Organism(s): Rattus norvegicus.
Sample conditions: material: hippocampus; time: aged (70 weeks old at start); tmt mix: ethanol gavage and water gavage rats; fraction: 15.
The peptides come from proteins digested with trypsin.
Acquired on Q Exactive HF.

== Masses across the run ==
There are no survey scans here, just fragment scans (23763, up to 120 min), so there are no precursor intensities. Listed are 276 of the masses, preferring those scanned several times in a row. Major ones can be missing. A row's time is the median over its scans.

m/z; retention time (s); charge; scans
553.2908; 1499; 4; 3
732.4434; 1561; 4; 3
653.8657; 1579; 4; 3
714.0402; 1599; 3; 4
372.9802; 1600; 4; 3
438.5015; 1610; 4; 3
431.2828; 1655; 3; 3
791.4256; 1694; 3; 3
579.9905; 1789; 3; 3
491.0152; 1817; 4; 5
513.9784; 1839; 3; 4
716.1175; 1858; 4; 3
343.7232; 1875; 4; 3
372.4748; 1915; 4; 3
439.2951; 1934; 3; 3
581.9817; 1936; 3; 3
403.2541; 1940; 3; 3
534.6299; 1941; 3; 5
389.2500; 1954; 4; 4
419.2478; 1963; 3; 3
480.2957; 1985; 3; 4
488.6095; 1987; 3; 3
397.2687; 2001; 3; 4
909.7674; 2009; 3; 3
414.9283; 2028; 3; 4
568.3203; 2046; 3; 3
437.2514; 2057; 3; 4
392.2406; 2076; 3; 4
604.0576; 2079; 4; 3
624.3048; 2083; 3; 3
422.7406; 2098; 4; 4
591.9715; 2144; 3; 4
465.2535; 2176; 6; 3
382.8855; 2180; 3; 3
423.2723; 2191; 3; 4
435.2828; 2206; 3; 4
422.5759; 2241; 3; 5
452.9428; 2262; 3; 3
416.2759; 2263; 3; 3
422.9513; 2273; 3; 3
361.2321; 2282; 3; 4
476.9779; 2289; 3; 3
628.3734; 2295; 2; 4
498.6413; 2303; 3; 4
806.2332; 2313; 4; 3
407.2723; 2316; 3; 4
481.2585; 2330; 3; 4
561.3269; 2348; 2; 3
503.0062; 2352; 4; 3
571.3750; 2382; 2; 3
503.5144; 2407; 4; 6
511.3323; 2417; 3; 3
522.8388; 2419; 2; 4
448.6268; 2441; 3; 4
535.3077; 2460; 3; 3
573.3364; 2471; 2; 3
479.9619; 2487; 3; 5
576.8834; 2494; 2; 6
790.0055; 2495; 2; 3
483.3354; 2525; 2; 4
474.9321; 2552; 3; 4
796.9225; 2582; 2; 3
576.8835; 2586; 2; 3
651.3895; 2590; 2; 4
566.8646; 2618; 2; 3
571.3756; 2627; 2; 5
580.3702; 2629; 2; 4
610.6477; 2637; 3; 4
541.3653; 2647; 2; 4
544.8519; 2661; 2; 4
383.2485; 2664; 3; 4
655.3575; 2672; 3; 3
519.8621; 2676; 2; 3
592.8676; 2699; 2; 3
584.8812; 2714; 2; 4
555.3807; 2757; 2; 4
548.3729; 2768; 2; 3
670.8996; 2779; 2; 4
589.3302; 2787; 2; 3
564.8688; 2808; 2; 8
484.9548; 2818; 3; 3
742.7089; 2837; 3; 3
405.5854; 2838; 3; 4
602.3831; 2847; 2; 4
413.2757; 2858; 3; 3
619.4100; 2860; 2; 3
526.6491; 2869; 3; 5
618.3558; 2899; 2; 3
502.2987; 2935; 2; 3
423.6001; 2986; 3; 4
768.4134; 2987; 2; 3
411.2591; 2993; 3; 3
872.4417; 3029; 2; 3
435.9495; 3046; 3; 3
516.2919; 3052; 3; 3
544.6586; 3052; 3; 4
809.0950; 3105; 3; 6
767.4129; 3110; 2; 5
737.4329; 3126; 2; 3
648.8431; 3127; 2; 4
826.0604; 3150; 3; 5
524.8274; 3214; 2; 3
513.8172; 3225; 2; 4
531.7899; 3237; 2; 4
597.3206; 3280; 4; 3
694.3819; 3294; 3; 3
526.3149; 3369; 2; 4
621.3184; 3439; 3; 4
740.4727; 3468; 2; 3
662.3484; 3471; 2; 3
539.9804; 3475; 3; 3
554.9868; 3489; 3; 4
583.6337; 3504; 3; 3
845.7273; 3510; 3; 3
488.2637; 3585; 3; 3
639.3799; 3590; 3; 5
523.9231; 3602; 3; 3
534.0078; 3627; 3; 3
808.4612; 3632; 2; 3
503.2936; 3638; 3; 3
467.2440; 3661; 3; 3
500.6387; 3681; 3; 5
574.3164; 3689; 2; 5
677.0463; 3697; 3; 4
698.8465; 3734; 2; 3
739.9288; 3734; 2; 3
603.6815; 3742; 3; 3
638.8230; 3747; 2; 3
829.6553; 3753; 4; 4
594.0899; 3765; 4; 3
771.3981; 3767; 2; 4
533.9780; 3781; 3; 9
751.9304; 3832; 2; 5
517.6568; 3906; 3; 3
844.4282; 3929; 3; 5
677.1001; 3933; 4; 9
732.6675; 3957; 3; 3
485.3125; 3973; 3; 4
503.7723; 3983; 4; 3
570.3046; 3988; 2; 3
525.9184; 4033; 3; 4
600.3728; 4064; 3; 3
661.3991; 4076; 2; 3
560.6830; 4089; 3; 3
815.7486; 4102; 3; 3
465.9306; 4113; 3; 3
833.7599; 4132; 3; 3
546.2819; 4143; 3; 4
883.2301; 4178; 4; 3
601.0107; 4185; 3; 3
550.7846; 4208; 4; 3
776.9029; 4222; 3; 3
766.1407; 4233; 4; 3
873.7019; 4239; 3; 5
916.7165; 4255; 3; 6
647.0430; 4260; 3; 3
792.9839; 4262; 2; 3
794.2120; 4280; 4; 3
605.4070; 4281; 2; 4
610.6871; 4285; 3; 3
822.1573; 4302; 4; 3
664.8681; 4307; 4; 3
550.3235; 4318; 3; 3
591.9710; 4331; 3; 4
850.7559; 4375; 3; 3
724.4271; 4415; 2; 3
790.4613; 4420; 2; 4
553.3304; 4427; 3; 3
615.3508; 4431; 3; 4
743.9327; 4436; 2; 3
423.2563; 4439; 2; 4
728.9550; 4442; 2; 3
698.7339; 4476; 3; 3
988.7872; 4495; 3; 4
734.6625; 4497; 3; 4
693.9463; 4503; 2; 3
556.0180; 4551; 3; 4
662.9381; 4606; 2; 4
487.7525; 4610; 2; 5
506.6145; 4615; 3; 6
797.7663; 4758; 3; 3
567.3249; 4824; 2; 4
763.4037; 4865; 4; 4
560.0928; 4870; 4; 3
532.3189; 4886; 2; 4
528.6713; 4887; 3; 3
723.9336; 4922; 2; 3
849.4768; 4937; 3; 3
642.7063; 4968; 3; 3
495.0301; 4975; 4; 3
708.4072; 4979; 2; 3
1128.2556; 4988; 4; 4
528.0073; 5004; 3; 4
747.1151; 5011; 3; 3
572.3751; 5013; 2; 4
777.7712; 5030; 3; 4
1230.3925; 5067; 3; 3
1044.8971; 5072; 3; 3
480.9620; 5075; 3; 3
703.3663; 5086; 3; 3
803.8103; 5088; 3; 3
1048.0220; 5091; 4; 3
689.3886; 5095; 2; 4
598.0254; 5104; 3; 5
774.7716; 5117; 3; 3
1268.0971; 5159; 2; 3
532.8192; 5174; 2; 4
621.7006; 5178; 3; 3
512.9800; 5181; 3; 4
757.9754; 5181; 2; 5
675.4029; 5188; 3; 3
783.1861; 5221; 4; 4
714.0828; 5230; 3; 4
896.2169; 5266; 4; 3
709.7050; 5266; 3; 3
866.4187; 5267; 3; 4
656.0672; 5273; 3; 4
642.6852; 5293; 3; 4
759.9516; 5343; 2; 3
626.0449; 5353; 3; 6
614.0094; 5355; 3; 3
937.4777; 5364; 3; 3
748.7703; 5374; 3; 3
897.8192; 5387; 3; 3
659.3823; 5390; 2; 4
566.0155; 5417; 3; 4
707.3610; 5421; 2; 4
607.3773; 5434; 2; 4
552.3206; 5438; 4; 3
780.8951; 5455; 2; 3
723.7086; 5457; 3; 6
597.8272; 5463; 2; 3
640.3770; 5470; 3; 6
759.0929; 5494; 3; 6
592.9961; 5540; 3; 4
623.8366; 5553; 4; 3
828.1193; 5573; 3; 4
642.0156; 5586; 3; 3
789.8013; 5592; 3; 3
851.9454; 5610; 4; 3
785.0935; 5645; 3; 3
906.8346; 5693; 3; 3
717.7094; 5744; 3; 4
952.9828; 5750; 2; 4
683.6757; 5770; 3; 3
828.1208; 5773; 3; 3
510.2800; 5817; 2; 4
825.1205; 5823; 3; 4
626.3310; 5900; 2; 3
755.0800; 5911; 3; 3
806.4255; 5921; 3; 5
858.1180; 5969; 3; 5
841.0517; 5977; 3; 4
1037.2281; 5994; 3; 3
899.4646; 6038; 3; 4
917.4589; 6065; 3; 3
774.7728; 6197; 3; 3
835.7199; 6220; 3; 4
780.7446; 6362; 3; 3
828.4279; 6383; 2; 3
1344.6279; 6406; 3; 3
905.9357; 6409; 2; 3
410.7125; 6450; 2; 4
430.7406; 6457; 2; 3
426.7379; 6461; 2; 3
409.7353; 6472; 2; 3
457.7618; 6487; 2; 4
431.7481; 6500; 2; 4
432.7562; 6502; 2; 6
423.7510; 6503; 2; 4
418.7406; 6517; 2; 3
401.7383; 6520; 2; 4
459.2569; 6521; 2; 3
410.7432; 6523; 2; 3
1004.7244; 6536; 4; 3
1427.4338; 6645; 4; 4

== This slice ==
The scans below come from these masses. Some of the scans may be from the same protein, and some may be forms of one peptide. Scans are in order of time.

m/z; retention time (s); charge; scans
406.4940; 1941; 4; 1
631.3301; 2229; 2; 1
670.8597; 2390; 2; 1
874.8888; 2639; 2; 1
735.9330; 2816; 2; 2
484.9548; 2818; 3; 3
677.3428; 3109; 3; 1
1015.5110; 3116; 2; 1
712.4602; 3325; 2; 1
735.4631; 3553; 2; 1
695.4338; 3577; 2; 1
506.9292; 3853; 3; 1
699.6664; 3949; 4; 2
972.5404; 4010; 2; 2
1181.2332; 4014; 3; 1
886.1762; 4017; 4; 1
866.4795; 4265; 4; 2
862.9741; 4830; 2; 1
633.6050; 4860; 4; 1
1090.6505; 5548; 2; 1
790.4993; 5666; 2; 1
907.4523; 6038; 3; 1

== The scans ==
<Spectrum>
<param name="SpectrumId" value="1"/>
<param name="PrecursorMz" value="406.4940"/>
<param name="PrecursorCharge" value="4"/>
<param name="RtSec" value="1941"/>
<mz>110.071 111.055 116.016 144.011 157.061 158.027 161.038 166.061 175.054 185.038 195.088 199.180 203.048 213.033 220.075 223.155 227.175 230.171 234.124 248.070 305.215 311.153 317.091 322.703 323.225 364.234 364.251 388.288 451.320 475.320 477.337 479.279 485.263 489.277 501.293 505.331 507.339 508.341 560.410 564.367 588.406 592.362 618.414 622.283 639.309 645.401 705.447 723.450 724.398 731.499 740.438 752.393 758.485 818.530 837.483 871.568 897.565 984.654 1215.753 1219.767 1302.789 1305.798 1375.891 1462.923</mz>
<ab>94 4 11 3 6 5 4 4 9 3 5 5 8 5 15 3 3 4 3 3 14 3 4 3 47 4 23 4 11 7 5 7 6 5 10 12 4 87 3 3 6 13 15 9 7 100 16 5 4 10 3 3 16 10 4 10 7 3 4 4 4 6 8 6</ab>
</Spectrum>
Assignment: [TMTpro]-C[Carbamidomethyl]SSILLHGK[TMTpro], probability 99%
Source protein: Sodium/potassium-transporting ATPase subunit alpha-1 (Atp1a1, P06685)
Explained peaks: 110.071 -> imm H | 195.088 -> internal-HG | 199.180 -> internal-IL-CO | 227.175 -> internal-IL | 305.215 -> intact tag | 364.234 -> internal-LLH | 451.320 -> y1 | 508.341 -> y2 | 639.309 -> b3 | 645.401 -> y3 | 724.398 -> a4 | 752.393 -> b4 | 758.485 -> y4 | 871.568 -> y5 | 984.654 -> y6

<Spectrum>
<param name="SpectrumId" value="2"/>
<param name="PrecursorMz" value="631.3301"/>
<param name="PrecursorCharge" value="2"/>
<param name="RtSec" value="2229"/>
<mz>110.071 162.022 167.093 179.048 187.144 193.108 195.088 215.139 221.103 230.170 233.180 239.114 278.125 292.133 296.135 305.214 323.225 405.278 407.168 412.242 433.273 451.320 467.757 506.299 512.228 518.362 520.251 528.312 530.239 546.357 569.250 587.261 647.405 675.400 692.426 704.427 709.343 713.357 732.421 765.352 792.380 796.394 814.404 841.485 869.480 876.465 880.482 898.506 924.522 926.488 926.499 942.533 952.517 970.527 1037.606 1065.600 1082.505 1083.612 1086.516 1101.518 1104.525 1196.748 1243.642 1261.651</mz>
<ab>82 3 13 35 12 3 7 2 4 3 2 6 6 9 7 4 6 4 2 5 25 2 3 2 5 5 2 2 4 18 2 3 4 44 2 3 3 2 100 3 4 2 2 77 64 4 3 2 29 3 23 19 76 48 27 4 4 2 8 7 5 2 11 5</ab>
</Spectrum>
Assignment: [TMTpro]-QIEGHTIC[Carbamidomethyl], probability 99%
Source protein: NADH dehydrogenase [ubiquinone] flavoprotein 1, mitochondrial (Ndufv1, A0A8I6ALF5)
Explained peaks: 110.071 -> imm H | 167.093 -> internal-GH-CO | 179.048 -> y1 | 187.144 -> internal-TI-CO | 195.088 -> internal-GH | 215.139 -> internal-TI | 221.103 -> internal-HT-H2O | 239.114 -> internal-HT | 278.125 -> internal-GHT-H2O | 292.133 -> y2 | 296.135 -> internal-GHT | 305.214 -> intact tag | 405.278 -> a1 | 433.273 -> b1 | 512.228 -> y4-H2O | 518.362 -> a2 | 530.239 -> y4 | 546.357 -> b2 | 569.250 -> y5-H2O | 587.261 -> y5 | 647.405 -> a3 | 675.400 -> b3 | 704.427 -> a4 | 732.421 -> b4 | 841.485 -> a5 | 869.480 -> b5 | 942.533 -> a6 | 952.517 -> b6-H2O | 970.527 -> b6 | 1065.600 -> b7-H2O | 1083.612 -> b7 | 1261.651 -> p

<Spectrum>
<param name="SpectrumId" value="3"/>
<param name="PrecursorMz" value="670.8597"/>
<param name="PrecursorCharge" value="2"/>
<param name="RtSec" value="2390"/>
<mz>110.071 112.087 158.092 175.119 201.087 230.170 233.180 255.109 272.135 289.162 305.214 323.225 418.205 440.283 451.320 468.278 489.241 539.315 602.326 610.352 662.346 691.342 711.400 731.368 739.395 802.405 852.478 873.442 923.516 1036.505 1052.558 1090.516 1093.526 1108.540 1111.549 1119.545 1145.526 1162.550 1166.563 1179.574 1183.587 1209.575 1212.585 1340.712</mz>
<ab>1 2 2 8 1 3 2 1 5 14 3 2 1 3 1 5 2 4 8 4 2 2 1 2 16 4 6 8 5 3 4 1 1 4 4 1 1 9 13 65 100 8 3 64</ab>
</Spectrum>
Assignment: [TMTpro]-YAAEIAENR, probability 99%
Source protein: protein-tyrosine-phosphatase (Ptprj, A0A0G2JXZ9)
Explained peaks: 112.087 -> imm R-NH3 | 158.092 -> y1-NH3 | 175.119 -> y1 | 272.135 -> y2-NH3 | 289.162 -> y2 | 305.214 -> intact tag | 418.205 -> y3 | 440.283 -> a1 | 468.278 -> b1 | 489.241 -> y4 | 539.315 -> b2 | 602.326 -> y5 | 610.352 -> b3 | 662.346 -> p-NH3^2 | 711.400 -> a4 | 731.368 -> y6 | 739.395 -> b4 | 802.405 -> y7 | 852.478 -> b5 | 873.442 -> y8 | 923.516 -> b6 | 1052.558 -> b7 | 1340.712 -> p

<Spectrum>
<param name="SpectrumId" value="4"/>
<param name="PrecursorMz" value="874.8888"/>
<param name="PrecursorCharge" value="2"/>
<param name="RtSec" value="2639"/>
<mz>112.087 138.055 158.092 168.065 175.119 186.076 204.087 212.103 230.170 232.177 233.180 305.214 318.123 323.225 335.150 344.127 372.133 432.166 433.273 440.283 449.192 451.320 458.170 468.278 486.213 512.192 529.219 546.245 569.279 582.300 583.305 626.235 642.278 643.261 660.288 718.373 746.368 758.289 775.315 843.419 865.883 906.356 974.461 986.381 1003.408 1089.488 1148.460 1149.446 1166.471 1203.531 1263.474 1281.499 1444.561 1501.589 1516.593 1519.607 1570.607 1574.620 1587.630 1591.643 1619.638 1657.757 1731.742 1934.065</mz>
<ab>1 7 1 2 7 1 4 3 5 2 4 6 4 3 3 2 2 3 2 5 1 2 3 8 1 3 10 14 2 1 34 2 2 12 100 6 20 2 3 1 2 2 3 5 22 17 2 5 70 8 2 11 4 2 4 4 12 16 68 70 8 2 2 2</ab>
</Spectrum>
Assignment: [TMTpro]-YDYPMDNPNC[Carbamidomethyl]R, probability 99%
Source protein: Phosphatidylinositol 4-kinase type 2-alpha (Pi4k2a, Q99M64)
Explained peaks: 112.087 -> imm R-NH3 | 158.092 -> y1-NH3 | 175.119 -> y1 | 212.103 -> internal-NP | 305.214 -> intact tag | 318.123 -> y2-NH3 | 335.150 -> y2 | 344.127 -> internal-PMD | 372.133 -> internal-PNC[Carbamidomethyl] | 432.166 -> y3-NH3 | 440.283 -> a1 | 449.192 -> y3 | 458.170 -> internal-PMDN | 468.278 -> b1 | 529.219 -> y4-NH3 | 546.245 -> y4 | 583.305 -> b2 | 643.261 -> y5-NH3 | 660.288 -> y5 | 718.373 -> a3 | 746.368 -> b3 | 758.289 -> y6-NH3 | 775.315 -> y6 | 843.419 -> b4 | 865.883 -> p-H2O^2 | 906.356 -> y7 | 974.461 -> b5 | 986.381 -> y8-NH3 | 1003.408 -> y8 | 1089.488 -> b6 | 1148.460 -> y9-H2O | 1149.446 -> y9-NH3 | 1166.471 -> y9 | 1203.531 -> b7 | 1281.499 -> y10

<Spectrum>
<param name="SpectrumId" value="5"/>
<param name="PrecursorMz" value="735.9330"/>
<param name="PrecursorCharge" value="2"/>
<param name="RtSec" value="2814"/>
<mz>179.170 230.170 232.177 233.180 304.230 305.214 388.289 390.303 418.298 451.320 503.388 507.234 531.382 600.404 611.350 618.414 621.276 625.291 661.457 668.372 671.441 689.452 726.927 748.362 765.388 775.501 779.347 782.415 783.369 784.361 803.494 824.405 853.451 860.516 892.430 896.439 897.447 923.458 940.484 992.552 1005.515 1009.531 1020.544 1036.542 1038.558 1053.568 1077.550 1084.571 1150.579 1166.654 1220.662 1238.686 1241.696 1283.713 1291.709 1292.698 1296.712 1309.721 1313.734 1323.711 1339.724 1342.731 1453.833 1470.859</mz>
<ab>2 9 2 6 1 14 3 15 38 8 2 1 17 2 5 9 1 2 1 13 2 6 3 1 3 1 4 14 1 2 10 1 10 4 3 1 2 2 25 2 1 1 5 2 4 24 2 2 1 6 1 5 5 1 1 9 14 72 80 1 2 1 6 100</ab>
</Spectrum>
Assignment: [TMTpro]-IISANGC[Carbamidomethyl]K[TMTpro], probability 99%
Source protein: Sodium/potassium-transporting ATPase subunit alpha-1 (Atp1a1, P06685)
Explained peaks: 305.214 -> intact tag | 390.303 -> a1 | 418.298 -> b1 | 451.320 -> y1 | 503.388 -> a2 | 531.382 -> b2 | 600.404 -> b3-H2O | 611.350 -> y2 | 618.414 -> b3 | 661.457 -> a4 | 668.372 -> y3 | 671.441 -> b4-H2O | 689.452 -> b4 | 726.927 -> p-H2O^2 | 765.388 -> y4-NH3 | 775.501 -> a5 | 782.415 -> y4 | 803.494 -> b5 | 853.451 -> y5 | 860.516 -> b6 | 923.458 -> y6-NH3 | 940.484 -> y6 | 992.552 -> a7 | 1020.544 -> b7 | 1036.542 -> y7-NH3 | 1053.568 -> y7 | 1470.859 -> p

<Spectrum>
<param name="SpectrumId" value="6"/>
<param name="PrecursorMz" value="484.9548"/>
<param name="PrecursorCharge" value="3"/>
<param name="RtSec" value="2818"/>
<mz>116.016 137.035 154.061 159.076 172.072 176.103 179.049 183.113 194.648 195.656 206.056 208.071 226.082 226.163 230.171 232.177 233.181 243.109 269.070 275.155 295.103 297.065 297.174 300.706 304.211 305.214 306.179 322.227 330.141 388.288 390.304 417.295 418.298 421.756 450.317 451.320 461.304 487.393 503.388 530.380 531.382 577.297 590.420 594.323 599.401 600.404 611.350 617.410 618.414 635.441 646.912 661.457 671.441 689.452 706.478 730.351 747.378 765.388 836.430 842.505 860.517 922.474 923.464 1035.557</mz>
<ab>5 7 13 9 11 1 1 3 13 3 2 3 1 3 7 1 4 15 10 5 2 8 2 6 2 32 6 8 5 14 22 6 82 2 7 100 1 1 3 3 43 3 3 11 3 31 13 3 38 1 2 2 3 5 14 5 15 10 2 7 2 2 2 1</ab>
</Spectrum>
Assignment: no confident match

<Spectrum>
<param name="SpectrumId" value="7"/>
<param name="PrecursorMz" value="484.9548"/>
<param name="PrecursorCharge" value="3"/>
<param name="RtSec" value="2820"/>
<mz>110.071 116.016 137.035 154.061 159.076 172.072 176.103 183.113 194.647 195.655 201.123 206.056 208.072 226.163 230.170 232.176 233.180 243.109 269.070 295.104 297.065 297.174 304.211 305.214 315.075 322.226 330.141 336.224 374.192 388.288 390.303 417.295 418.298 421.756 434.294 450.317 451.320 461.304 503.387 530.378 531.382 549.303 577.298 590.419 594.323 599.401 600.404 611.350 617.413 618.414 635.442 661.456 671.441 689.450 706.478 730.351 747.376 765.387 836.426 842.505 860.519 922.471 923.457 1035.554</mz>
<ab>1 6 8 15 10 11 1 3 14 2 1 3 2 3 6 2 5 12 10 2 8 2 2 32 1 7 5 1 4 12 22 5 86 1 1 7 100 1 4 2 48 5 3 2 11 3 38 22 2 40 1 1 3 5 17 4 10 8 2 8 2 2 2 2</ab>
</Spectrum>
Assignment: not identified

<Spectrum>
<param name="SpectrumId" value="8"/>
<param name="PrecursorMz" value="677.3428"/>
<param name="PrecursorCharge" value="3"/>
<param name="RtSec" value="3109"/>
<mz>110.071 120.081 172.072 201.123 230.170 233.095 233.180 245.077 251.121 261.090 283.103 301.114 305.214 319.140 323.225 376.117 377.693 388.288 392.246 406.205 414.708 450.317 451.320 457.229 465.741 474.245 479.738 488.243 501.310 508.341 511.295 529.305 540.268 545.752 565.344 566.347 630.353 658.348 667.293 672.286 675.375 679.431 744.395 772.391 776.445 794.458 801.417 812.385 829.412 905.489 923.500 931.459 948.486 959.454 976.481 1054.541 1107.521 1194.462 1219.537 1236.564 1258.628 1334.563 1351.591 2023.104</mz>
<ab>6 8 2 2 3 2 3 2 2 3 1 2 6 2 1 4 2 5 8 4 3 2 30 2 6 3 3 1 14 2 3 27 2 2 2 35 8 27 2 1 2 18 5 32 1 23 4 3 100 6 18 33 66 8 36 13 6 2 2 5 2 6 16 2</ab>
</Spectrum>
Assignment: [TMTpro]-SHENGFMEDLDK[TMTpro], probability 99%
Source protein: Glutamate receptor ionotropic, NMDA 1 (Grin1, P35439)
Explained peaks: 110.071 -> imm H | 120.081 -> imm F | 172.072 -> internal-NG | 233.095 -> internal-ME-CO | 245.077 -> internal-ED | 261.090 -> internal-ME | 283.103 -> internal-ENG-H2O | 301.114 -> internal-ENG | 305.214 -> intact tag | 319.140 -> internal-NGF | 376.117 -> internal-MED | 377.693 -> b4-H2O^2 | 392.246 -> b1 | 406.205 -> b5-H2O^2 | 451.320 -> y1 | 479.738 -> b6-H2O^2 | 501.310 -> a2 | 511.295 -> b2-H2O | 529.305 -> b2 | 545.752 -> b7-NH3^2 | 566.347 -> y2 | 630.353 -> a3 | 658.348 -> b3 | 667.293 -> b9-H2O^2 | 679.431 -> y3 | 744.395 -> a4 | 772.391 -> b4 | 776.445 -> y4-H2O | 794.458 -> y4 | 801.417 -> a5 | 812.385 -> b5-NH3 | 829.412 -> b5 | 905.489 -> y5-H2O | 923.500 -> y5 | 948.486 -> a6 | 959.454 -> b6-NH3 | 976.481 -> b6 | 1054.541 -> y6 | 1107.521 -> b7 | 1219.537 -> b8-NH3 | 1236.564 -> b8 | 1258.628 -> y8 | 1334.563 -> b9-NH3 | 1351.591 -> b9

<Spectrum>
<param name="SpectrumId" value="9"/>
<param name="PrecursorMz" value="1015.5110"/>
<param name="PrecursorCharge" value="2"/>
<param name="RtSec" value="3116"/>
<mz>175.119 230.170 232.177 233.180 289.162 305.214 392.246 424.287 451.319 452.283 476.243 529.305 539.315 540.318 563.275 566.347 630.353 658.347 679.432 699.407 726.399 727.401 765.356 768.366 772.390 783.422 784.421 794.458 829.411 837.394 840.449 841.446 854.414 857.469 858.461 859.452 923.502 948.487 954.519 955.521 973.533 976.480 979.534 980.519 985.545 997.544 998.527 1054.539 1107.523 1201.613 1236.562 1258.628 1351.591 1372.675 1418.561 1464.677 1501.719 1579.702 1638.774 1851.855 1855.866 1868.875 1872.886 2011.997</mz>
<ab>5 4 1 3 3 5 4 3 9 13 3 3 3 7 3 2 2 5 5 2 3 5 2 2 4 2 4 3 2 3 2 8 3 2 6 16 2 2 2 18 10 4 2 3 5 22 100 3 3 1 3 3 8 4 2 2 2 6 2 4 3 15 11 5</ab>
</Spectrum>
Same neutral mass as scan 8, in a different charge state and at about the same time. Shared peaks include that scan's b9, y1, y2, y3, y4, y5, y6 and y8.
Assignment: [TMTpro]-SHENGFMEDLDK[TMTpro], probability 99%
Source protein: Glutamate receptor ionotropic, NMDA 1 (Grin1, P35439)
Explained peaks: 305.214 -> intact tag | 392.246 -> b1 | 451.319 -> y1 | 529.305 -> b2 | 566.347 -> y2 | 630.353 -> a3 | 658.347 -> b3 | 679.432 -> y3 | 772.390 -> b4 | 794.458 -> y4 | 829.411 -> b5 | 923.502 -> y5 | 948.487 -> a6 | 976.480 -> b6 | 1054.539 -> y6 | 1107.523 -> b7 | 1201.613 -> y7 | 1236.562 -> b8 | 1258.628 -> y8 | 1351.591 -> b9 | 1372.675 -> y9 | 1464.677 -> b10 | 1501.719 -> y10 | 1579.702 -> b11 | 1638.774 -> y11

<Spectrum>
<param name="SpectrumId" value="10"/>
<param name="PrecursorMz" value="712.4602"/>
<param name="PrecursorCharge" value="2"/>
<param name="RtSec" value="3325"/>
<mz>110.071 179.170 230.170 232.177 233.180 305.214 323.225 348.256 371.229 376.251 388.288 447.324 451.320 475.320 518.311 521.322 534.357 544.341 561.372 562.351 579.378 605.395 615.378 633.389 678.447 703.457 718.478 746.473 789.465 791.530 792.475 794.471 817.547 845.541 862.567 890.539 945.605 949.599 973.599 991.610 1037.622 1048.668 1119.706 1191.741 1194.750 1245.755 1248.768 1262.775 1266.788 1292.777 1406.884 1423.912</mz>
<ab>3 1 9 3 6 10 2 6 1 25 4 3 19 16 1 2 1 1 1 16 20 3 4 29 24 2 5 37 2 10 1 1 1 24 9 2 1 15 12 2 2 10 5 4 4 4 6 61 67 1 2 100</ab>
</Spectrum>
Assignment: [TMTpro]-AVSAIVQK[TMTpro], probability 99%
Source protein: NOVA alternative splicing regulator 2 (Nova2, F1M4H5)
Explained peaks: 305.214 -> intact tag | 348.256 -> a1 | 371.229 -> internal-VSAI | 376.251 -> b1 | 447.324 -> a2 | 451.320 -> y1 | 475.320 -> b2 | 534.357 -> a3 | 544.341 -> b3-H2O | 562.351 -> b3 | 579.378 -> y2 | 605.395 -> a4 | 615.378 -> b4-H2O | 633.389 -> b4 | 678.447 -> y3 | 703.457 -> p-H2O^2 | 718.478 -> a5 | 746.473 -> b5 | 791.530 -> y4 | 817.547 -> a6 | 845.541 -> b6 | 862.567 -> y5 | 945.605 -> a7 | 949.599 -> y6 | 973.599 -> b7 | 1048.668 -> y7 | 1423.912 -> p

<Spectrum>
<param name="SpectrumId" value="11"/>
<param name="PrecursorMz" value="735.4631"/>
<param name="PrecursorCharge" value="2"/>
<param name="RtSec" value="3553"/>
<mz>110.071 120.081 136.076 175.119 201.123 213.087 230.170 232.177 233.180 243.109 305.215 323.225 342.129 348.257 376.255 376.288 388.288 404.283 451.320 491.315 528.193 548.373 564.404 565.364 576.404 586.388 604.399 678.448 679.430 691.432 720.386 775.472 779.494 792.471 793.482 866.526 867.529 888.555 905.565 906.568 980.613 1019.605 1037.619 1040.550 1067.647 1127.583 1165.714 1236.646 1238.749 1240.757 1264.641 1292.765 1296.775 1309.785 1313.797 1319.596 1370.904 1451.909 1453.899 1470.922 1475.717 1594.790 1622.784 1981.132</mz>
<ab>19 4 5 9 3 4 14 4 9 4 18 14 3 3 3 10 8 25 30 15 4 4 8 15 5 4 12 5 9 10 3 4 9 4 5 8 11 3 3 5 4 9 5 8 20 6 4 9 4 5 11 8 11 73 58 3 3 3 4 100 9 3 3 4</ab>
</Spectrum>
Assignment: [TMTpro]-VSISTLNK[TMTpro], probability 99%
Source protein: Neuronal growth regulator 1 (Negr1, Q9Z0J8)
Explained peaks: 305.215 -> intact tag | 376.288 -> a1 | 404.283 -> b1 | 451.320 -> y1 | 491.315 -> b2 | 565.364 -> y2 | 576.404 -> a3 | 586.388 -> b3-H2O | 604.399 -> b3 | 678.448 -> y3 | 691.432 -> b4 | 779.494 -> y4 | 792.471 -> b5 | 866.526 -> y5 | 905.565 -> b6 | 1019.605 -> b7

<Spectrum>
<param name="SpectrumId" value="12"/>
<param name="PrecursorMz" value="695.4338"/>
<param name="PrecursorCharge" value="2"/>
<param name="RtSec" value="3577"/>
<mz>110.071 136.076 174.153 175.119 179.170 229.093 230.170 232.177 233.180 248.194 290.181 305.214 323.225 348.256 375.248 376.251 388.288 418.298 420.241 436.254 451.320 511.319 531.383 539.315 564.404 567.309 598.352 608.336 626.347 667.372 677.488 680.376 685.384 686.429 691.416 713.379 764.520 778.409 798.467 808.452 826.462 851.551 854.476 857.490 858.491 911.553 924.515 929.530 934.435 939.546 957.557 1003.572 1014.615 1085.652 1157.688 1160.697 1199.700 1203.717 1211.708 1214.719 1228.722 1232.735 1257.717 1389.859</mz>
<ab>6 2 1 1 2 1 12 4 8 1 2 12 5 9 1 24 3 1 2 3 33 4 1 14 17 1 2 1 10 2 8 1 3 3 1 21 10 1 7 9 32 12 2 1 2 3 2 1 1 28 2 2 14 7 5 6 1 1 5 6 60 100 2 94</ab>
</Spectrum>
Assignment: [TMTpro]-AYSSLIK[TMTpro], probability 99%
Source protein: Carnitine O-acetyltransferase (Crat, Q704S8)
Explained peaks: 136.076 -> imm Y | 305.214 -> intact tag | 348.256 -> a1 | 376.251 -> b1 | 451.320 -> y1 | 511.319 -> a2 | 539.315 -> b2 | 564.404 -> y2 | 598.352 -> a3 | 608.336 -> b3-H2O | 626.347 -> b3 | 677.488 -> y3 | 685.384 -> a4 | 686.429 -> p-H2O^2 | 713.379 -> b4 | 764.520 -> y4 | 798.467 -> a5 | 808.452 -> b5-H2O | 826.462 -> b5 | 851.551 -> y5 | 911.553 -> a6 | 939.546 -> b6 | 1014.615 -> y6 | 1389.859 -> p

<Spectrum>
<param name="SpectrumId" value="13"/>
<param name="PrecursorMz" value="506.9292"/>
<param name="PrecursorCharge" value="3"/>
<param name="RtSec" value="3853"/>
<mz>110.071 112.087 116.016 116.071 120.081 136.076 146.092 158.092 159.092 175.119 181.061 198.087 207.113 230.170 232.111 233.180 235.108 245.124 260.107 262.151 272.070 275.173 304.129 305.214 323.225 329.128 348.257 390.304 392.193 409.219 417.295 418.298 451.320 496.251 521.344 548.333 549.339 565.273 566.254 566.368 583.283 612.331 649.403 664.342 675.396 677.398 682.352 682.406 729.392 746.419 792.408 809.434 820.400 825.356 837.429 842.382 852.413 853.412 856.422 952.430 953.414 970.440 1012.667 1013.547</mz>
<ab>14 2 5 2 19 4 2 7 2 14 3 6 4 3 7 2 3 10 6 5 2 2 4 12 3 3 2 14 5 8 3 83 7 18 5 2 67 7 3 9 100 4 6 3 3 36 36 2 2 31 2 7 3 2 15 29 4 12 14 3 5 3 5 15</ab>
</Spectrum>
Assignment: [TMTpro]-LMQC[Carbamidomethyl]VSSFSR, probability 99%
Source protein: Exocyst complex component 2 (Exoc2, O54921)
Explained peaks: 112.087 -> imm R-NH3 | 120.081 -> imm F | 158.092 -> y1-NH3 | 175.119 -> y1 | 207.113 -> internal-SF-CO | 232.111 -> internal-MQ-CO | 235.108 -> internal-SF | 245.124 -> y2-NH3 | 260.107 -> internal-MQ | 262.151 -> y2 | 305.214 -> intact tag | 390.304 -> a1 | 392.193 -> y3-NH3 | 409.219 -> y3 | 418.298 -> b1 | 496.251 -> y4 | 521.344 -> a2 | 549.339 -> b2 | 565.273 -> y5-H2O | 566.254 -> y5-NH3 | 583.283 -> y5 | 649.403 -> a3 | 664.342 -> y6-H2O | 677.398 -> b3 | 682.352 -> y6 | 809.434 -> a4 | 820.400 -> b4-NH3 | 825.356 -> y7-NH3 | 837.429 -> b4 | 842.382 -> y7 | 952.430 -> y8-H2O | 953.414 -> y8-NH3 | 970.440 -> y8

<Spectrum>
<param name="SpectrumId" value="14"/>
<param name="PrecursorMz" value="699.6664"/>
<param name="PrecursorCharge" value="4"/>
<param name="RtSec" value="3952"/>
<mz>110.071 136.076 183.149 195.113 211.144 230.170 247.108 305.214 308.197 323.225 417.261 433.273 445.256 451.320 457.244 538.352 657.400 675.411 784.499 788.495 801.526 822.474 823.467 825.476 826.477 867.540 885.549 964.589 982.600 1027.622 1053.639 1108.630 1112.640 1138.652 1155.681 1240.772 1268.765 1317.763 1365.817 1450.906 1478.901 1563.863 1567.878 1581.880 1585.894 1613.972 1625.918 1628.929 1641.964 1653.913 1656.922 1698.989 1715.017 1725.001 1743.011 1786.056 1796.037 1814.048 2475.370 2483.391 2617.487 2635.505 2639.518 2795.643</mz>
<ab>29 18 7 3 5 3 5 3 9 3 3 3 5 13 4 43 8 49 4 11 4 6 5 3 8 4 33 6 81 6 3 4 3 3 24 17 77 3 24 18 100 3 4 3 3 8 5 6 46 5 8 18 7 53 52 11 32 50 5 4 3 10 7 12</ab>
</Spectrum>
Assignment: [TMTpro]-QLVRPEQLPIYTAPPLHSK[TMTpro], probability 99%
Source protein: MICOS complex subunit (Apool, A6IV95)
Explained peaks: 110.071 -> imm H | 136.076 -> imm Y | 183.149 -> internal-LP-CO | 195.113 -> internal-PP | 211.144 -> internal-LP | 305.214 -> intact tag | 308.197 -> internal-PPL | 433.273 -> b1 | 445.256 -> internal-PPLH | 451.320 -> y1 | 538.352 -> y2 | 657.400 -> y3-H2O | 675.411 -> y3 | 784.499 -> b4-NH3 | 788.495 -> y4 | 801.526 -> b4 | 867.540 -> y5-H2O | 885.549 -> y5 | 964.589 -> y6-H2O | 982.600 -> y6 | 1027.622 -> b6 | 1053.639 -> y7 | 1138.652 -> b7-NH3 | 1155.681 -> b7 | 1240.772 -> a8 | 1268.765 -> b8 | 1365.817 -> b9 | 1450.906 -> a10 | 1478.901 -> b10 | 1613.972 -> a11 | 1641.964 -> b11 | 1715.017 -> a12 | 1725.001 -> b12-H2O | 1743.011 -> b12 | 1786.056 -> a13 | 1796.037 -> b13-H2O | 1814.048 -> b13 | 2795.643 -> p

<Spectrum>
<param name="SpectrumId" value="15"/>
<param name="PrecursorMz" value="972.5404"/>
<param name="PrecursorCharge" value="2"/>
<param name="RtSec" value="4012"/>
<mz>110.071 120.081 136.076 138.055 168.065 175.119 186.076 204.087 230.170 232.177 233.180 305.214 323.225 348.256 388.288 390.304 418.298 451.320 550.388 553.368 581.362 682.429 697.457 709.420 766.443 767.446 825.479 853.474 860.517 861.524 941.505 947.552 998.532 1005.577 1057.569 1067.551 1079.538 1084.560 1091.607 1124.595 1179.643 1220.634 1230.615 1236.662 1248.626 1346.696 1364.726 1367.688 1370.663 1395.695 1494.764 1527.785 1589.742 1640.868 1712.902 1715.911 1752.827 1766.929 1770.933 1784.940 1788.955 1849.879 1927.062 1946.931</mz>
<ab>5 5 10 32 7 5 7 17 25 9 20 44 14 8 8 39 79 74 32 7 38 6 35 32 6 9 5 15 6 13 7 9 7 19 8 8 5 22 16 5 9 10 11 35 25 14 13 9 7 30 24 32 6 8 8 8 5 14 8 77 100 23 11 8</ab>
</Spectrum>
Assignment: [TMTpro]-IYQGSSGSYFVK[TMTpro], probability 99%
Source protein: Phosphatidylinositol 4-kinase type 2-alpha (Pi4k2a, Q99M64)
Explained peaks: 120.081 -> imm F | 136.076 -> imm Y | 305.214 -> intact tag | 390.304 -> a1 | 418.298 -> b1 | 451.320 -> y1 | 550.388 -> y2 | 553.368 -> a2 | 581.362 -> b2 | 697.457 -> y3 | 709.420 -> b3 | 766.443 -> b4 | 825.479 -> a5 | 853.474 -> b5 | 860.517 -> y4 | 947.552 -> y5 | 1084.560 -> b8 | 1091.607 -> y7 | 1346.696 -> y10-NH3

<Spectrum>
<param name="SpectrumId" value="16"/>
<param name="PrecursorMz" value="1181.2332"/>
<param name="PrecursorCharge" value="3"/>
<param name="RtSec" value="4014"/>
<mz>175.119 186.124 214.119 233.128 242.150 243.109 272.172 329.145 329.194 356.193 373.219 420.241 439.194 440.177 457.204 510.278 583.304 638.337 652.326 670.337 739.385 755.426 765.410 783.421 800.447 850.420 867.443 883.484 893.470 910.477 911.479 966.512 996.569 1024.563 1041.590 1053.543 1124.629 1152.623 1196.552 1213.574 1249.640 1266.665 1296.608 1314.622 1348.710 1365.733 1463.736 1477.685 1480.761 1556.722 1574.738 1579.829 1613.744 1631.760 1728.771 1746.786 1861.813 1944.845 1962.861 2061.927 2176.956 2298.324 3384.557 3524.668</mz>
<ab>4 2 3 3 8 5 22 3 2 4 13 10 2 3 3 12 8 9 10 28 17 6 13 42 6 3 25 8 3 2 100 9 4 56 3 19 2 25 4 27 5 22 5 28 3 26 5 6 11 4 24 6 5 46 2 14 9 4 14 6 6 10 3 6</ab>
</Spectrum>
Assignment: [TMTpro]-DYSLQIQNVDVTDDGPYTC[Carbamidomethyl]SVQTQHTPR, probability 99%
Source protein: Neuronal growth regulator 1 (Negr1, Q9Z0J8)
Explained peaks: 175.119 -> y1 | 186.124 -> internal-NV-CO | 214.119 -> internal-NV | 242.150 -> internal-LQ | 243.109 -> internal-QN | 272.172 -> y2 | 329.145 -> internal-NVD | 356.193 -> y3-NH3 | 373.219 -> y3 | 420.241 -> b1 | 457.204 -> internal-QNVD | 510.278 -> y4 | 583.304 -> b2 | 638.337 -> y5 | 652.326 -> b3-H2O | 670.337 -> b3 | 739.385 -> y6 | 755.426 -> a4 | 765.410 -> b4-H2O | 783.421 -> b4 | 850.420 -> y7-NH3 | 867.443 -> y7 | 883.484 -> a5 | 893.470 -> b5-H2O | 911.479 -> b5 | 966.512 -> y8 | 996.569 -> a6 | 1024.563 -> b6 | 1053.543 -> y9 | 1124.629 -> a7 | 1152.623 -> b7 | 1196.552 -> y10-NH3 | 1213.574 -> y10 | 1249.640 -> b8-NH3 | 1266.665 -> b8 | 1296.608 -> y11-H2O | 1314.622 -> y11 | 1348.710 -> b9-NH3 | 1365.733 -> b9 | 1463.736 -> b10-NH3 | 1477.685 -> y12 | 1480.761 -> b10 | 1556.722 -> y13-H2O | 1574.738 -> y13 | 1579.829 -> b11 | 1613.744 -> y14-H2O | 1631.760 -> y14 | 1728.771 -> y15-H2O | 1746.786 -> y15 | 1861.813 -> y16 | 1944.845 -> y17-H2O | 1962.861 -> y17 | 2061.927 -> y18 | 2176.956 -> y19

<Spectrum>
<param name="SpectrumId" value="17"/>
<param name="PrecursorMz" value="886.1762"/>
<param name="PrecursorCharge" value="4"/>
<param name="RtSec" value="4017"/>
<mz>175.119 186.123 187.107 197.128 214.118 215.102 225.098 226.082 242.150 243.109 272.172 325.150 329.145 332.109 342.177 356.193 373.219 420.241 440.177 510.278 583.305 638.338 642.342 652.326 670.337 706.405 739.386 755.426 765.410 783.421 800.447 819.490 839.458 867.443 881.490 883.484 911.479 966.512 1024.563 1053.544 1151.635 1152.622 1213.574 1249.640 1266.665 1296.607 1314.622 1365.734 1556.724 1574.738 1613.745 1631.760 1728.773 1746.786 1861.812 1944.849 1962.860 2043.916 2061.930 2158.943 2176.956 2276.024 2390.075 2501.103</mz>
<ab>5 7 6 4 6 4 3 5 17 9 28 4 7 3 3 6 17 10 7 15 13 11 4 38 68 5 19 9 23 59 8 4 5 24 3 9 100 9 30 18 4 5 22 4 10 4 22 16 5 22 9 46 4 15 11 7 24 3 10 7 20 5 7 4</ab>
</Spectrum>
The same neutral mass as scan 16, in a different charge state and at about the same time. The peaks in common include scan 16's y11, y13, y14, y15, y16, y17, y18 and y19.
Assignment: [TMTpro]-DYSLQIQNVDVTDDGPYTC[Carbamidomethyl]SVQTQHTPR, probability 99%
Source protein: Neuronal growth regulator 1 (Negr1, Q9Z0J8)
Explained peaks: 175.119 -> y1 | 186.123 -> internal-NV-CO | 187.107 -> internal-SV | 214.118 -> internal-NV | 215.102 -> internal-VD | 242.150 -> internal-LQ | 243.109 -> internal-QN | 272.172 -> y2 | 329.145 -> internal-NVD | 332.109 -> internal-TDD | 342.177 -> internal-QNV | 356.193 -> y3-NH3 | 373.219 -> y3 | 420.241 -> b1 | 510.278 -> y4 | 583.305 -> b2 | 638.338 -> y5 | 642.342 -> a3 | 652.326 -> b3-H2O | 670.337 -> b3 | 739.386 -> y6 | 755.426 -> a4 | 765.410 -> b4-H2O | 783.421 -> b4 | 867.443 -> y7 | 883.484 -> a5 | 911.479 -> b5 | 966.512 -> y8 | 1024.563 -> b6 | 1053.544 -> y9 | 1152.622 -> b7 | 1213.574 -> y10 | 1249.640 -> b8-NH3 | 1266.665 -> b8 | 1296.607 -> y11-H2O | 1314.622 -> y11 | 1365.734 -> b9 | 1556.724 -> y13-H2O | 1574.738 -> y13 | 1613.745 -> y14-H2O | 1631.760 -> y14 | 1728.773 -> y15-H2O | 1746.786 -> y15 | 1861.812 -> y16 | 1944.849 -> y17-H2O | 1962.860 -> y17 | 2043.916 -> y18-H2O | 2061.930 -> y18 | 2158.943 -> y19-H2O | 2176.956 -> y19 | 2276.024 -> y20 | 2390.075 -> y21 | 2501.103 -> y22-NH3

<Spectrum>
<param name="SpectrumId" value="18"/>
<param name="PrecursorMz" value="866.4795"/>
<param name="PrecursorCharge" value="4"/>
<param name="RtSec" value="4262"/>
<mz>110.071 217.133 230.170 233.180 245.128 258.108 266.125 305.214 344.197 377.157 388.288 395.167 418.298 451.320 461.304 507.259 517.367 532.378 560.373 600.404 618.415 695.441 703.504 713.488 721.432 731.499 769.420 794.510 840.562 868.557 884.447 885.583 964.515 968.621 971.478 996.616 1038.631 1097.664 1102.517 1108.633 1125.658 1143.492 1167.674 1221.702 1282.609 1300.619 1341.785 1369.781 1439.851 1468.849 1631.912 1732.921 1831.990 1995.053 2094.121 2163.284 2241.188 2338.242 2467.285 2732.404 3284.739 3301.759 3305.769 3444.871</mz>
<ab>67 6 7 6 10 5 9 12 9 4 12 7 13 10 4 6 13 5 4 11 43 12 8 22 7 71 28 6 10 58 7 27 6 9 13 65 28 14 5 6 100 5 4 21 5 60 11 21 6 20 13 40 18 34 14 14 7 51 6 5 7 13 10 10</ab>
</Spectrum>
Assignment: [TMTpro]-IVTIHQEPFVYVK[TMTpro]PTMSDGTC[Carbamidomethyl]K[TMTpro], probability 99%
Source protein: Glutamate receptor ionotropic, NMDA 1 (Grin1, P35439)
Explained peaks: 110.071 -> imm H | 217.133 -> internal-PF-CO | 245.128 -> internal-PF | 258.108 -> internal-QE | 266.125 -> internal-HQ | 305.214 -> intact tag | 344.197 -> internal-PFV | 377.157 -> internal-HQE-H2O | 395.167 -> internal-HQE | 418.298 -> b1 | 451.320 -> y1 | 507.259 -> internal-PFVY | 517.367 -> b2 | 532.378 -> internal-VK[TMTpro] | 600.404 -> b3-H2O | 618.415 -> b3 | 695.441 -> internal-YVK[TMTpro] | 703.504 -> a4 | 713.488 -> b4-H2O | 731.499 -> b4 | 769.420 -> y4 | 794.510 -> internal-VYVK[TMTpro] | 840.562 -> a5 | 868.557 -> b5 | 884.447 -> y5 | 968.621 -> a6 | 971.478 -> y6 | 996.616 -> b6 | 1038.631 -> internal-PFVYVK[TMTpro] | 1097.664 -> a7 | 1102.517 -> y7 | 1108.633 -> b7-NH3 | 1125.658 -> b7 | 1282.609 -> y9-H2O | 1300.619 -> y9 | 1341.785 -> a9 | 1369.781 -> b9 | 1468.849 -> b10 | 1631.912 -> b11 | 1732.921 -> y10 | 1831.990 -> y11 | 1995.053 -> y12 | 2094.121 -> y13 | 2163.284 -> b13 | 2241.188 -> y14 | 2338.242 -> y15 | 2467.285 -> y16 | 2732.404 -> y18

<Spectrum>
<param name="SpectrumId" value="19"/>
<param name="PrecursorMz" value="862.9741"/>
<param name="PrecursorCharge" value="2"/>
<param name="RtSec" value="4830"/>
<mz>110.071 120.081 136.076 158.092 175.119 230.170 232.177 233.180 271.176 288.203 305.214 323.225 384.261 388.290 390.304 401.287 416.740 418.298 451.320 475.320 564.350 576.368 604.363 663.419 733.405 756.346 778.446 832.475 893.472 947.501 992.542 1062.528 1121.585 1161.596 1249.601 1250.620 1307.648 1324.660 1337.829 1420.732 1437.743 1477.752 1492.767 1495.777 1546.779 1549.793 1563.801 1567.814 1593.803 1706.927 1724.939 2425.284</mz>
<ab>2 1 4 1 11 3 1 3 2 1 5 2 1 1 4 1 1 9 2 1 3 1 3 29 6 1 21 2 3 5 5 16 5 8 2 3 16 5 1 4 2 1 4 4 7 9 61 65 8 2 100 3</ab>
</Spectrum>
Assignment: [TMTpro]-LGEEVDDVYLIR, probability 99%
Source protein: G-rich sequence factor 1 (Grsf1, A0A8I6G4I5)
Explained peaks: 136.076 -> imm Y | 158.092 -> y1-NH3 | 175.119 -> y1 | 271.176 -> y2-NH3 | 288.203 -> y2 | 305.214 -> intact tag | 384.261 -> y3-NH3 | 390.304 -> a1 | 401.287 -> y3 | 418.298 -> b1 | 475.320 -> b2 | 564.350 -> y4 | 576.368 -> a3 | 604.363 -> b3 | 663.419 -> y5 | 733.405 -> b4 | 778.446 -> y6 | 832.475 -> b5 | 893.472 -> y7 | 947.501 -> b6 | 992.542 -> y8 | 1062.528 -> b7 | 1121.585 -> y9 | 1161.596 -> b8 | 1250.620 -> y10 | 1307.648 -> y11 | 1324.660 -> b9 | 1437.743 -> b10 | 1724.939 -> p

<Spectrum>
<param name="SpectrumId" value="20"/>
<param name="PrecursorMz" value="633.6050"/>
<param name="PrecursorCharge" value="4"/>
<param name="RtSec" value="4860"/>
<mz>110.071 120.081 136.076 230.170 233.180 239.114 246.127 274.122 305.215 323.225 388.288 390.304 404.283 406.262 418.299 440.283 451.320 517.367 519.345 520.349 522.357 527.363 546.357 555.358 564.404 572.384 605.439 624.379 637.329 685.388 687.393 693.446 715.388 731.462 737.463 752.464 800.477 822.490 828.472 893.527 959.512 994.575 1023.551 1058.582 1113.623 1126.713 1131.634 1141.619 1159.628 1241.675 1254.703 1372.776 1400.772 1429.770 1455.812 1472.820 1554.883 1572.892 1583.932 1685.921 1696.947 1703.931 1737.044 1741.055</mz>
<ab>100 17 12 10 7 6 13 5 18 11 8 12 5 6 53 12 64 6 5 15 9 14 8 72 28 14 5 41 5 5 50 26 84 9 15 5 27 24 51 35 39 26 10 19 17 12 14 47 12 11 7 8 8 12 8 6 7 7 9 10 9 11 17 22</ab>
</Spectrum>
Assignment: [TMTpro]-IHC[Carbamidomethyl]IMVTLQHTAEEIK[TMTpro], probability 99%
Source protein: Exocyst complex component 2 (Exoc2, O54921)
Explained peaks: 110.071 -> imm H | 239.114 -> internal-HT | 246.127 -> internal-C[Carbamidomethyl]I-CO | 274.122 -> internal-C[Carbamidomethyl]I | 305.215 -> intact tag | 390.304 -> a1 | 418.299 -> b1 | 451.320 -> y1 | 527.363 -> a2 | 555.358 -> b2 | 564.404 -> y2 | 687.393 -> a3 | 693.446 -> y3 | 715.388 -> b3 | 800.477 -> a4 | 822.490 -> y4 | 828.472 -> b4 | 893.527 -> y5 | 959.512 -> b5 | 994.575 -> y6 | 1058.582 -> b6 | 1113.623 -> y7-H2O | 1131.634 -> y7 | 1141.619 -> b7-H2O | 1159.628 -> b7 | 1241.675 -> y8-H2O | 1254.703 -> b8-H2O | 1372.776 -> y9 | 1400.772 -> b9 | 1455.812 -> y10-H2O | 1554.883 -> y11-H2O | 1572.892 -> y11 | 1685.921 -> y12-H2O | 1703.931 -> y12

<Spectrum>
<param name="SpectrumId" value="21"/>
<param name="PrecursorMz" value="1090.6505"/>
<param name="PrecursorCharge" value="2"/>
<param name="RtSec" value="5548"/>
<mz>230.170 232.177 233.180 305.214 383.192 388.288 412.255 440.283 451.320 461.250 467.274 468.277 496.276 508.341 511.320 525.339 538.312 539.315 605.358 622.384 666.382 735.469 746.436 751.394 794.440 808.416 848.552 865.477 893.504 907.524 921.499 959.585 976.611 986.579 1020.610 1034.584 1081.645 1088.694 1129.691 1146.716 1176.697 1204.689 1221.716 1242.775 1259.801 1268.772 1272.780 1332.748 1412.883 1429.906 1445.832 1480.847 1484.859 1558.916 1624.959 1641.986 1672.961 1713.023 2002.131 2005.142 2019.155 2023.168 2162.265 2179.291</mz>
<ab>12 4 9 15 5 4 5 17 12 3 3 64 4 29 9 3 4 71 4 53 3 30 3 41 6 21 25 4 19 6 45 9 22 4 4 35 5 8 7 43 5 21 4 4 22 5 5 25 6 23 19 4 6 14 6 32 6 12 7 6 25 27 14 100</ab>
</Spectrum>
Assignment: [TMTpro]-YAPDGIIGLQLINGK[TMTpro], probability 99%
Source protein: Glutamate receptor ionotropic, NMDA 1 (Grin1, P35439)
Explained peaks: 305.214 -> intact tag | 383.192 -> internal-PDGI | 412.255 -> internal-IGLQ | 440.283 -> a1 | 451.320 -> y1 | 468.277 -> b1 | 496.276 -> internal-PDGII | 508.341 -> y2 | 511.320 -> a2 | 539.315 -> b2 | 605.358 -> y3-NH3 | 622.384 -> y3 | 735.469 -> y4 | 751.394 -> b4 | 808.416 -> b5 | 848.552 -> y5 | 893.504 -> a6 | 921.499 -> b6 | 959.585 -> y6-NH3 | 976.611 -> y6 | 1034.584 -> b7 | 1081.645 -> p-H2O^2 | 1129.691 -> y8-NH3 | 1146.716 -> y8 | 1176.697 -> a9 | 1204.689 -> b9 | 1242.775 -> y9-NH3 | 1259.801 -> y9 | 1332.748 -> b10 | 1412.883 -> y11-NH3 | 1429.906 -> y11 | 1445.832 -> b11 | 1558.916 -> b12 | 1624.959 -> y13-NH3 | 1641.986 -> y13 | 1672.961 -> b13 | 1713.023 -> y14

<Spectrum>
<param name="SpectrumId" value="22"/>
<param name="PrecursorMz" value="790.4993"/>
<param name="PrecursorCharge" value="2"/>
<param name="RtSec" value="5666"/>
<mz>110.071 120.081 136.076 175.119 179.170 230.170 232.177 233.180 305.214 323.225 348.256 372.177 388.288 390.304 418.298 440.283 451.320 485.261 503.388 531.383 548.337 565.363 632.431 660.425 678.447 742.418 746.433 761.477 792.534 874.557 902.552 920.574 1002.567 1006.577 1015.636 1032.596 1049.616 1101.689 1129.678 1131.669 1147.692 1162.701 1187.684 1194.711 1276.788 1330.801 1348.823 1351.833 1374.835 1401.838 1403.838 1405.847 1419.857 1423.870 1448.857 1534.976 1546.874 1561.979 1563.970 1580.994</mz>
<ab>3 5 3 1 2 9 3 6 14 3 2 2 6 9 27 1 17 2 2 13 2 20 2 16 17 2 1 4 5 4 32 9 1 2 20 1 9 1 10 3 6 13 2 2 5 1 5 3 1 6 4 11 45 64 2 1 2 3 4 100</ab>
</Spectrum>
Assignment: [TMTpro]-LLEELLNK[TMTpro], probability 99%
Source protein: Exocyst complex component 2 (Exoc2, O54921)
Explained peaks: 305.214 -> intact tag | 372.177 -> internal-LEE | 390.304 -> a1 | 418.298 -> b1 | 451.320 -> y1 | 485.261 -> internal-LEEL | 503.388 -> a2 | 531.383 -> b2 | 548.337 -> y2-NH3 | 565.363 -> y2 | 632.431 -> a3 | 660.425 -> b3 | 678.447 -> y3 | 874.557 -> a5 | 902.552 -> b5 | 920.574 -> y5 | 1015.636 -> b6 | 1032.596 -> y6-NH3 | 1049.616 -> y6 | 1101.689 -> a7 | 1129.678 -> b7 | 1162.701 -> y7

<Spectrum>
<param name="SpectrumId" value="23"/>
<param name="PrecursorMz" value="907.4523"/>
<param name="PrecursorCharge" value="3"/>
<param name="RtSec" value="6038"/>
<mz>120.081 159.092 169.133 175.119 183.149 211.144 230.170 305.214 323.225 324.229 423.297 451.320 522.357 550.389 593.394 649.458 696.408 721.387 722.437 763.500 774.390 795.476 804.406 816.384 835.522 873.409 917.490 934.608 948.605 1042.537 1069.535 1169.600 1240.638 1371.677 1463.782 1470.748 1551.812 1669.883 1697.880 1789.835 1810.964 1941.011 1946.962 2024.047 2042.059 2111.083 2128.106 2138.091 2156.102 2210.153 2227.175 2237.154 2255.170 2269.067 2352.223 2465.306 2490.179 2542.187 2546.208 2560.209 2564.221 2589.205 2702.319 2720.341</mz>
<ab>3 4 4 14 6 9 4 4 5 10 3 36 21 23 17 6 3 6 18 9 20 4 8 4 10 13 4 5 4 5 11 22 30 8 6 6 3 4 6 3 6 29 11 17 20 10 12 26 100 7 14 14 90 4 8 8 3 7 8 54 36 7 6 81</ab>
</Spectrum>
Assignment: [TMTpro]-FMLVLASNQPEQFDWAINDR, carrying a sodium ion in place of a proton (+21.982 Da) at an undetermined site, probability 25%
Source protein: ATPase family AAA domain-containing protein 3A (Atad3a, Q3KRE0), if the peptide is right
Explained peaks: 120.081 -> imm F | 159.092 -> imm W | 175.119 -> y1 | 305.214 -> intact tag | 696.408 -> b3 | 774.390 -> y6 | 795.476 -> b4 | 1946.962 -> b14 | 2269.067 -> y19 | 2720.341 -> p

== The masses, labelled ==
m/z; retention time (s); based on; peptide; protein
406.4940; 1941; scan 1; [TMTpro]-C[Carbamidomethyl]SSILLHGK[TMTpro]; Atp1a1
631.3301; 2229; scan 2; [TMTpro]-QIEGHTIC[Carbamidomethyl]; Ndufv1
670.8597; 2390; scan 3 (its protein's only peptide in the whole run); [TMTpro]-YAAEIAENR; Ptprj (rests on one peptide)
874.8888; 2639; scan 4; [TMTpro]-YDYPMDNPNC[Carbamidomethyl]R; Pi4k2a
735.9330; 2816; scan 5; [TMTpro]-IISANGC[Carbamidomethyl]K[TMTpro]; Atp1a1
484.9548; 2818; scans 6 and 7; unknown; -
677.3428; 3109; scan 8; [TMTpro]-SHENGFMEDLDK[TMTpro]; Grin1
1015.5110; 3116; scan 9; [TMTpro]-SHENGFMEDLDK[TMTpro]; Grin1
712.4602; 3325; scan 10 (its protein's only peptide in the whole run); [TMTpro]-AVSAIVQK[TMTpro]; Nova2 (rests on one peptide)
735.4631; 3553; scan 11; [TMTpro]-VSISTLNK[TMTpro]; Negr1
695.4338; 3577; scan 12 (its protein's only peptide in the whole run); [TMTpro]-AYSSLIK[TMTpro]; Crat (rests on one peptide)
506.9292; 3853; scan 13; [TMTpro]-LMQC[Carbamidomethyl]VSSFSR; Exoc2
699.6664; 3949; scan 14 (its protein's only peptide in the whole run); [TMTpro]-QLVRPEQLPIYTAPPLHSK[TMTpro]; Apool (rests on one peptide)
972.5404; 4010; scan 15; [TMTpro]-IYQGSSGSYFVK[TMTpro]; Pi4k2a
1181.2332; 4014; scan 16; [TMTpro]-DYSLQIQNVDVTDDGPYTC[Carbamidomethyl]SVQTQHTPR; Negr1
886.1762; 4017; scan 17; [TMTpro]-DYSLQIQNVDVTDDGPYTC[Carbamidomethyl]SVQTQHTPR; Negr1
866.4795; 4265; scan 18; [TMTpro]-IVTIHQEPFVYVK[TMTpro]PTMSDGTC[Carbamidomethyl]K[TMTpro]; Grin1
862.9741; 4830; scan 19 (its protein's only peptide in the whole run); [TMTpro]-LGEEVDDVYLIR; Grsf1 (rests on one peptide)
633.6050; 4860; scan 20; [TMTpro]-IHC[Carbamidomethyl]IMVTLQHTAEEIK[TMTpro]; Exoc2
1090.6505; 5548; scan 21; [TMTpro]-YAPDGIIGLQLINGK[TMTpro]; Grin1
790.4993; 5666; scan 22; [TMTpro]-LLEELLNK[TMTpro]; Exoc2
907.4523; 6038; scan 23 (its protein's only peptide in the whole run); [TMTpro]-FMLVLASNQPEQFDWAINDR and a sodium ion in place of a proton (+21.982 Da), position not fixed by the fragments (only a guess); Atad3a, if the peptide is right (rests on one peptide)

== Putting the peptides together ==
- Scans 1 and 5: 2 peptides of Sodium/potassium-transporting ATPase subunit alpha-1 (Atp1a1, P06685). These scans cover residues 205-212 and 518-526 of its 1023 residues.
- Scans 4 and 15: 2 peptides of Phosphatidylinositol 4-kinase type 2-alpha (Pi4k2a, Q99M64). These scans cover residues 129-140 and 317-327 of its 478 residues.
- Scans 8, 9, 18 and 21: 3 peptides of Glutamate receptor ionotropic, NMDA 1 (Grin1, P35439). These scans cover residues 261-275, 400-421 and 779-790 of its 938 residues.
- Scans 11, 16 and 17: 2 peptides of Neuronal growth regulator 1 (Negr1, Q9Z0J8). These scans cover residues 85-92 and 94-121 of its 348 residues.
- Scans 13, 20 and 22: 3 peptides of Exocyst complex component 2 (Exoc2, O54921). These scans cover residues 584-599, 839-848 and 895-902 of its 924 residues.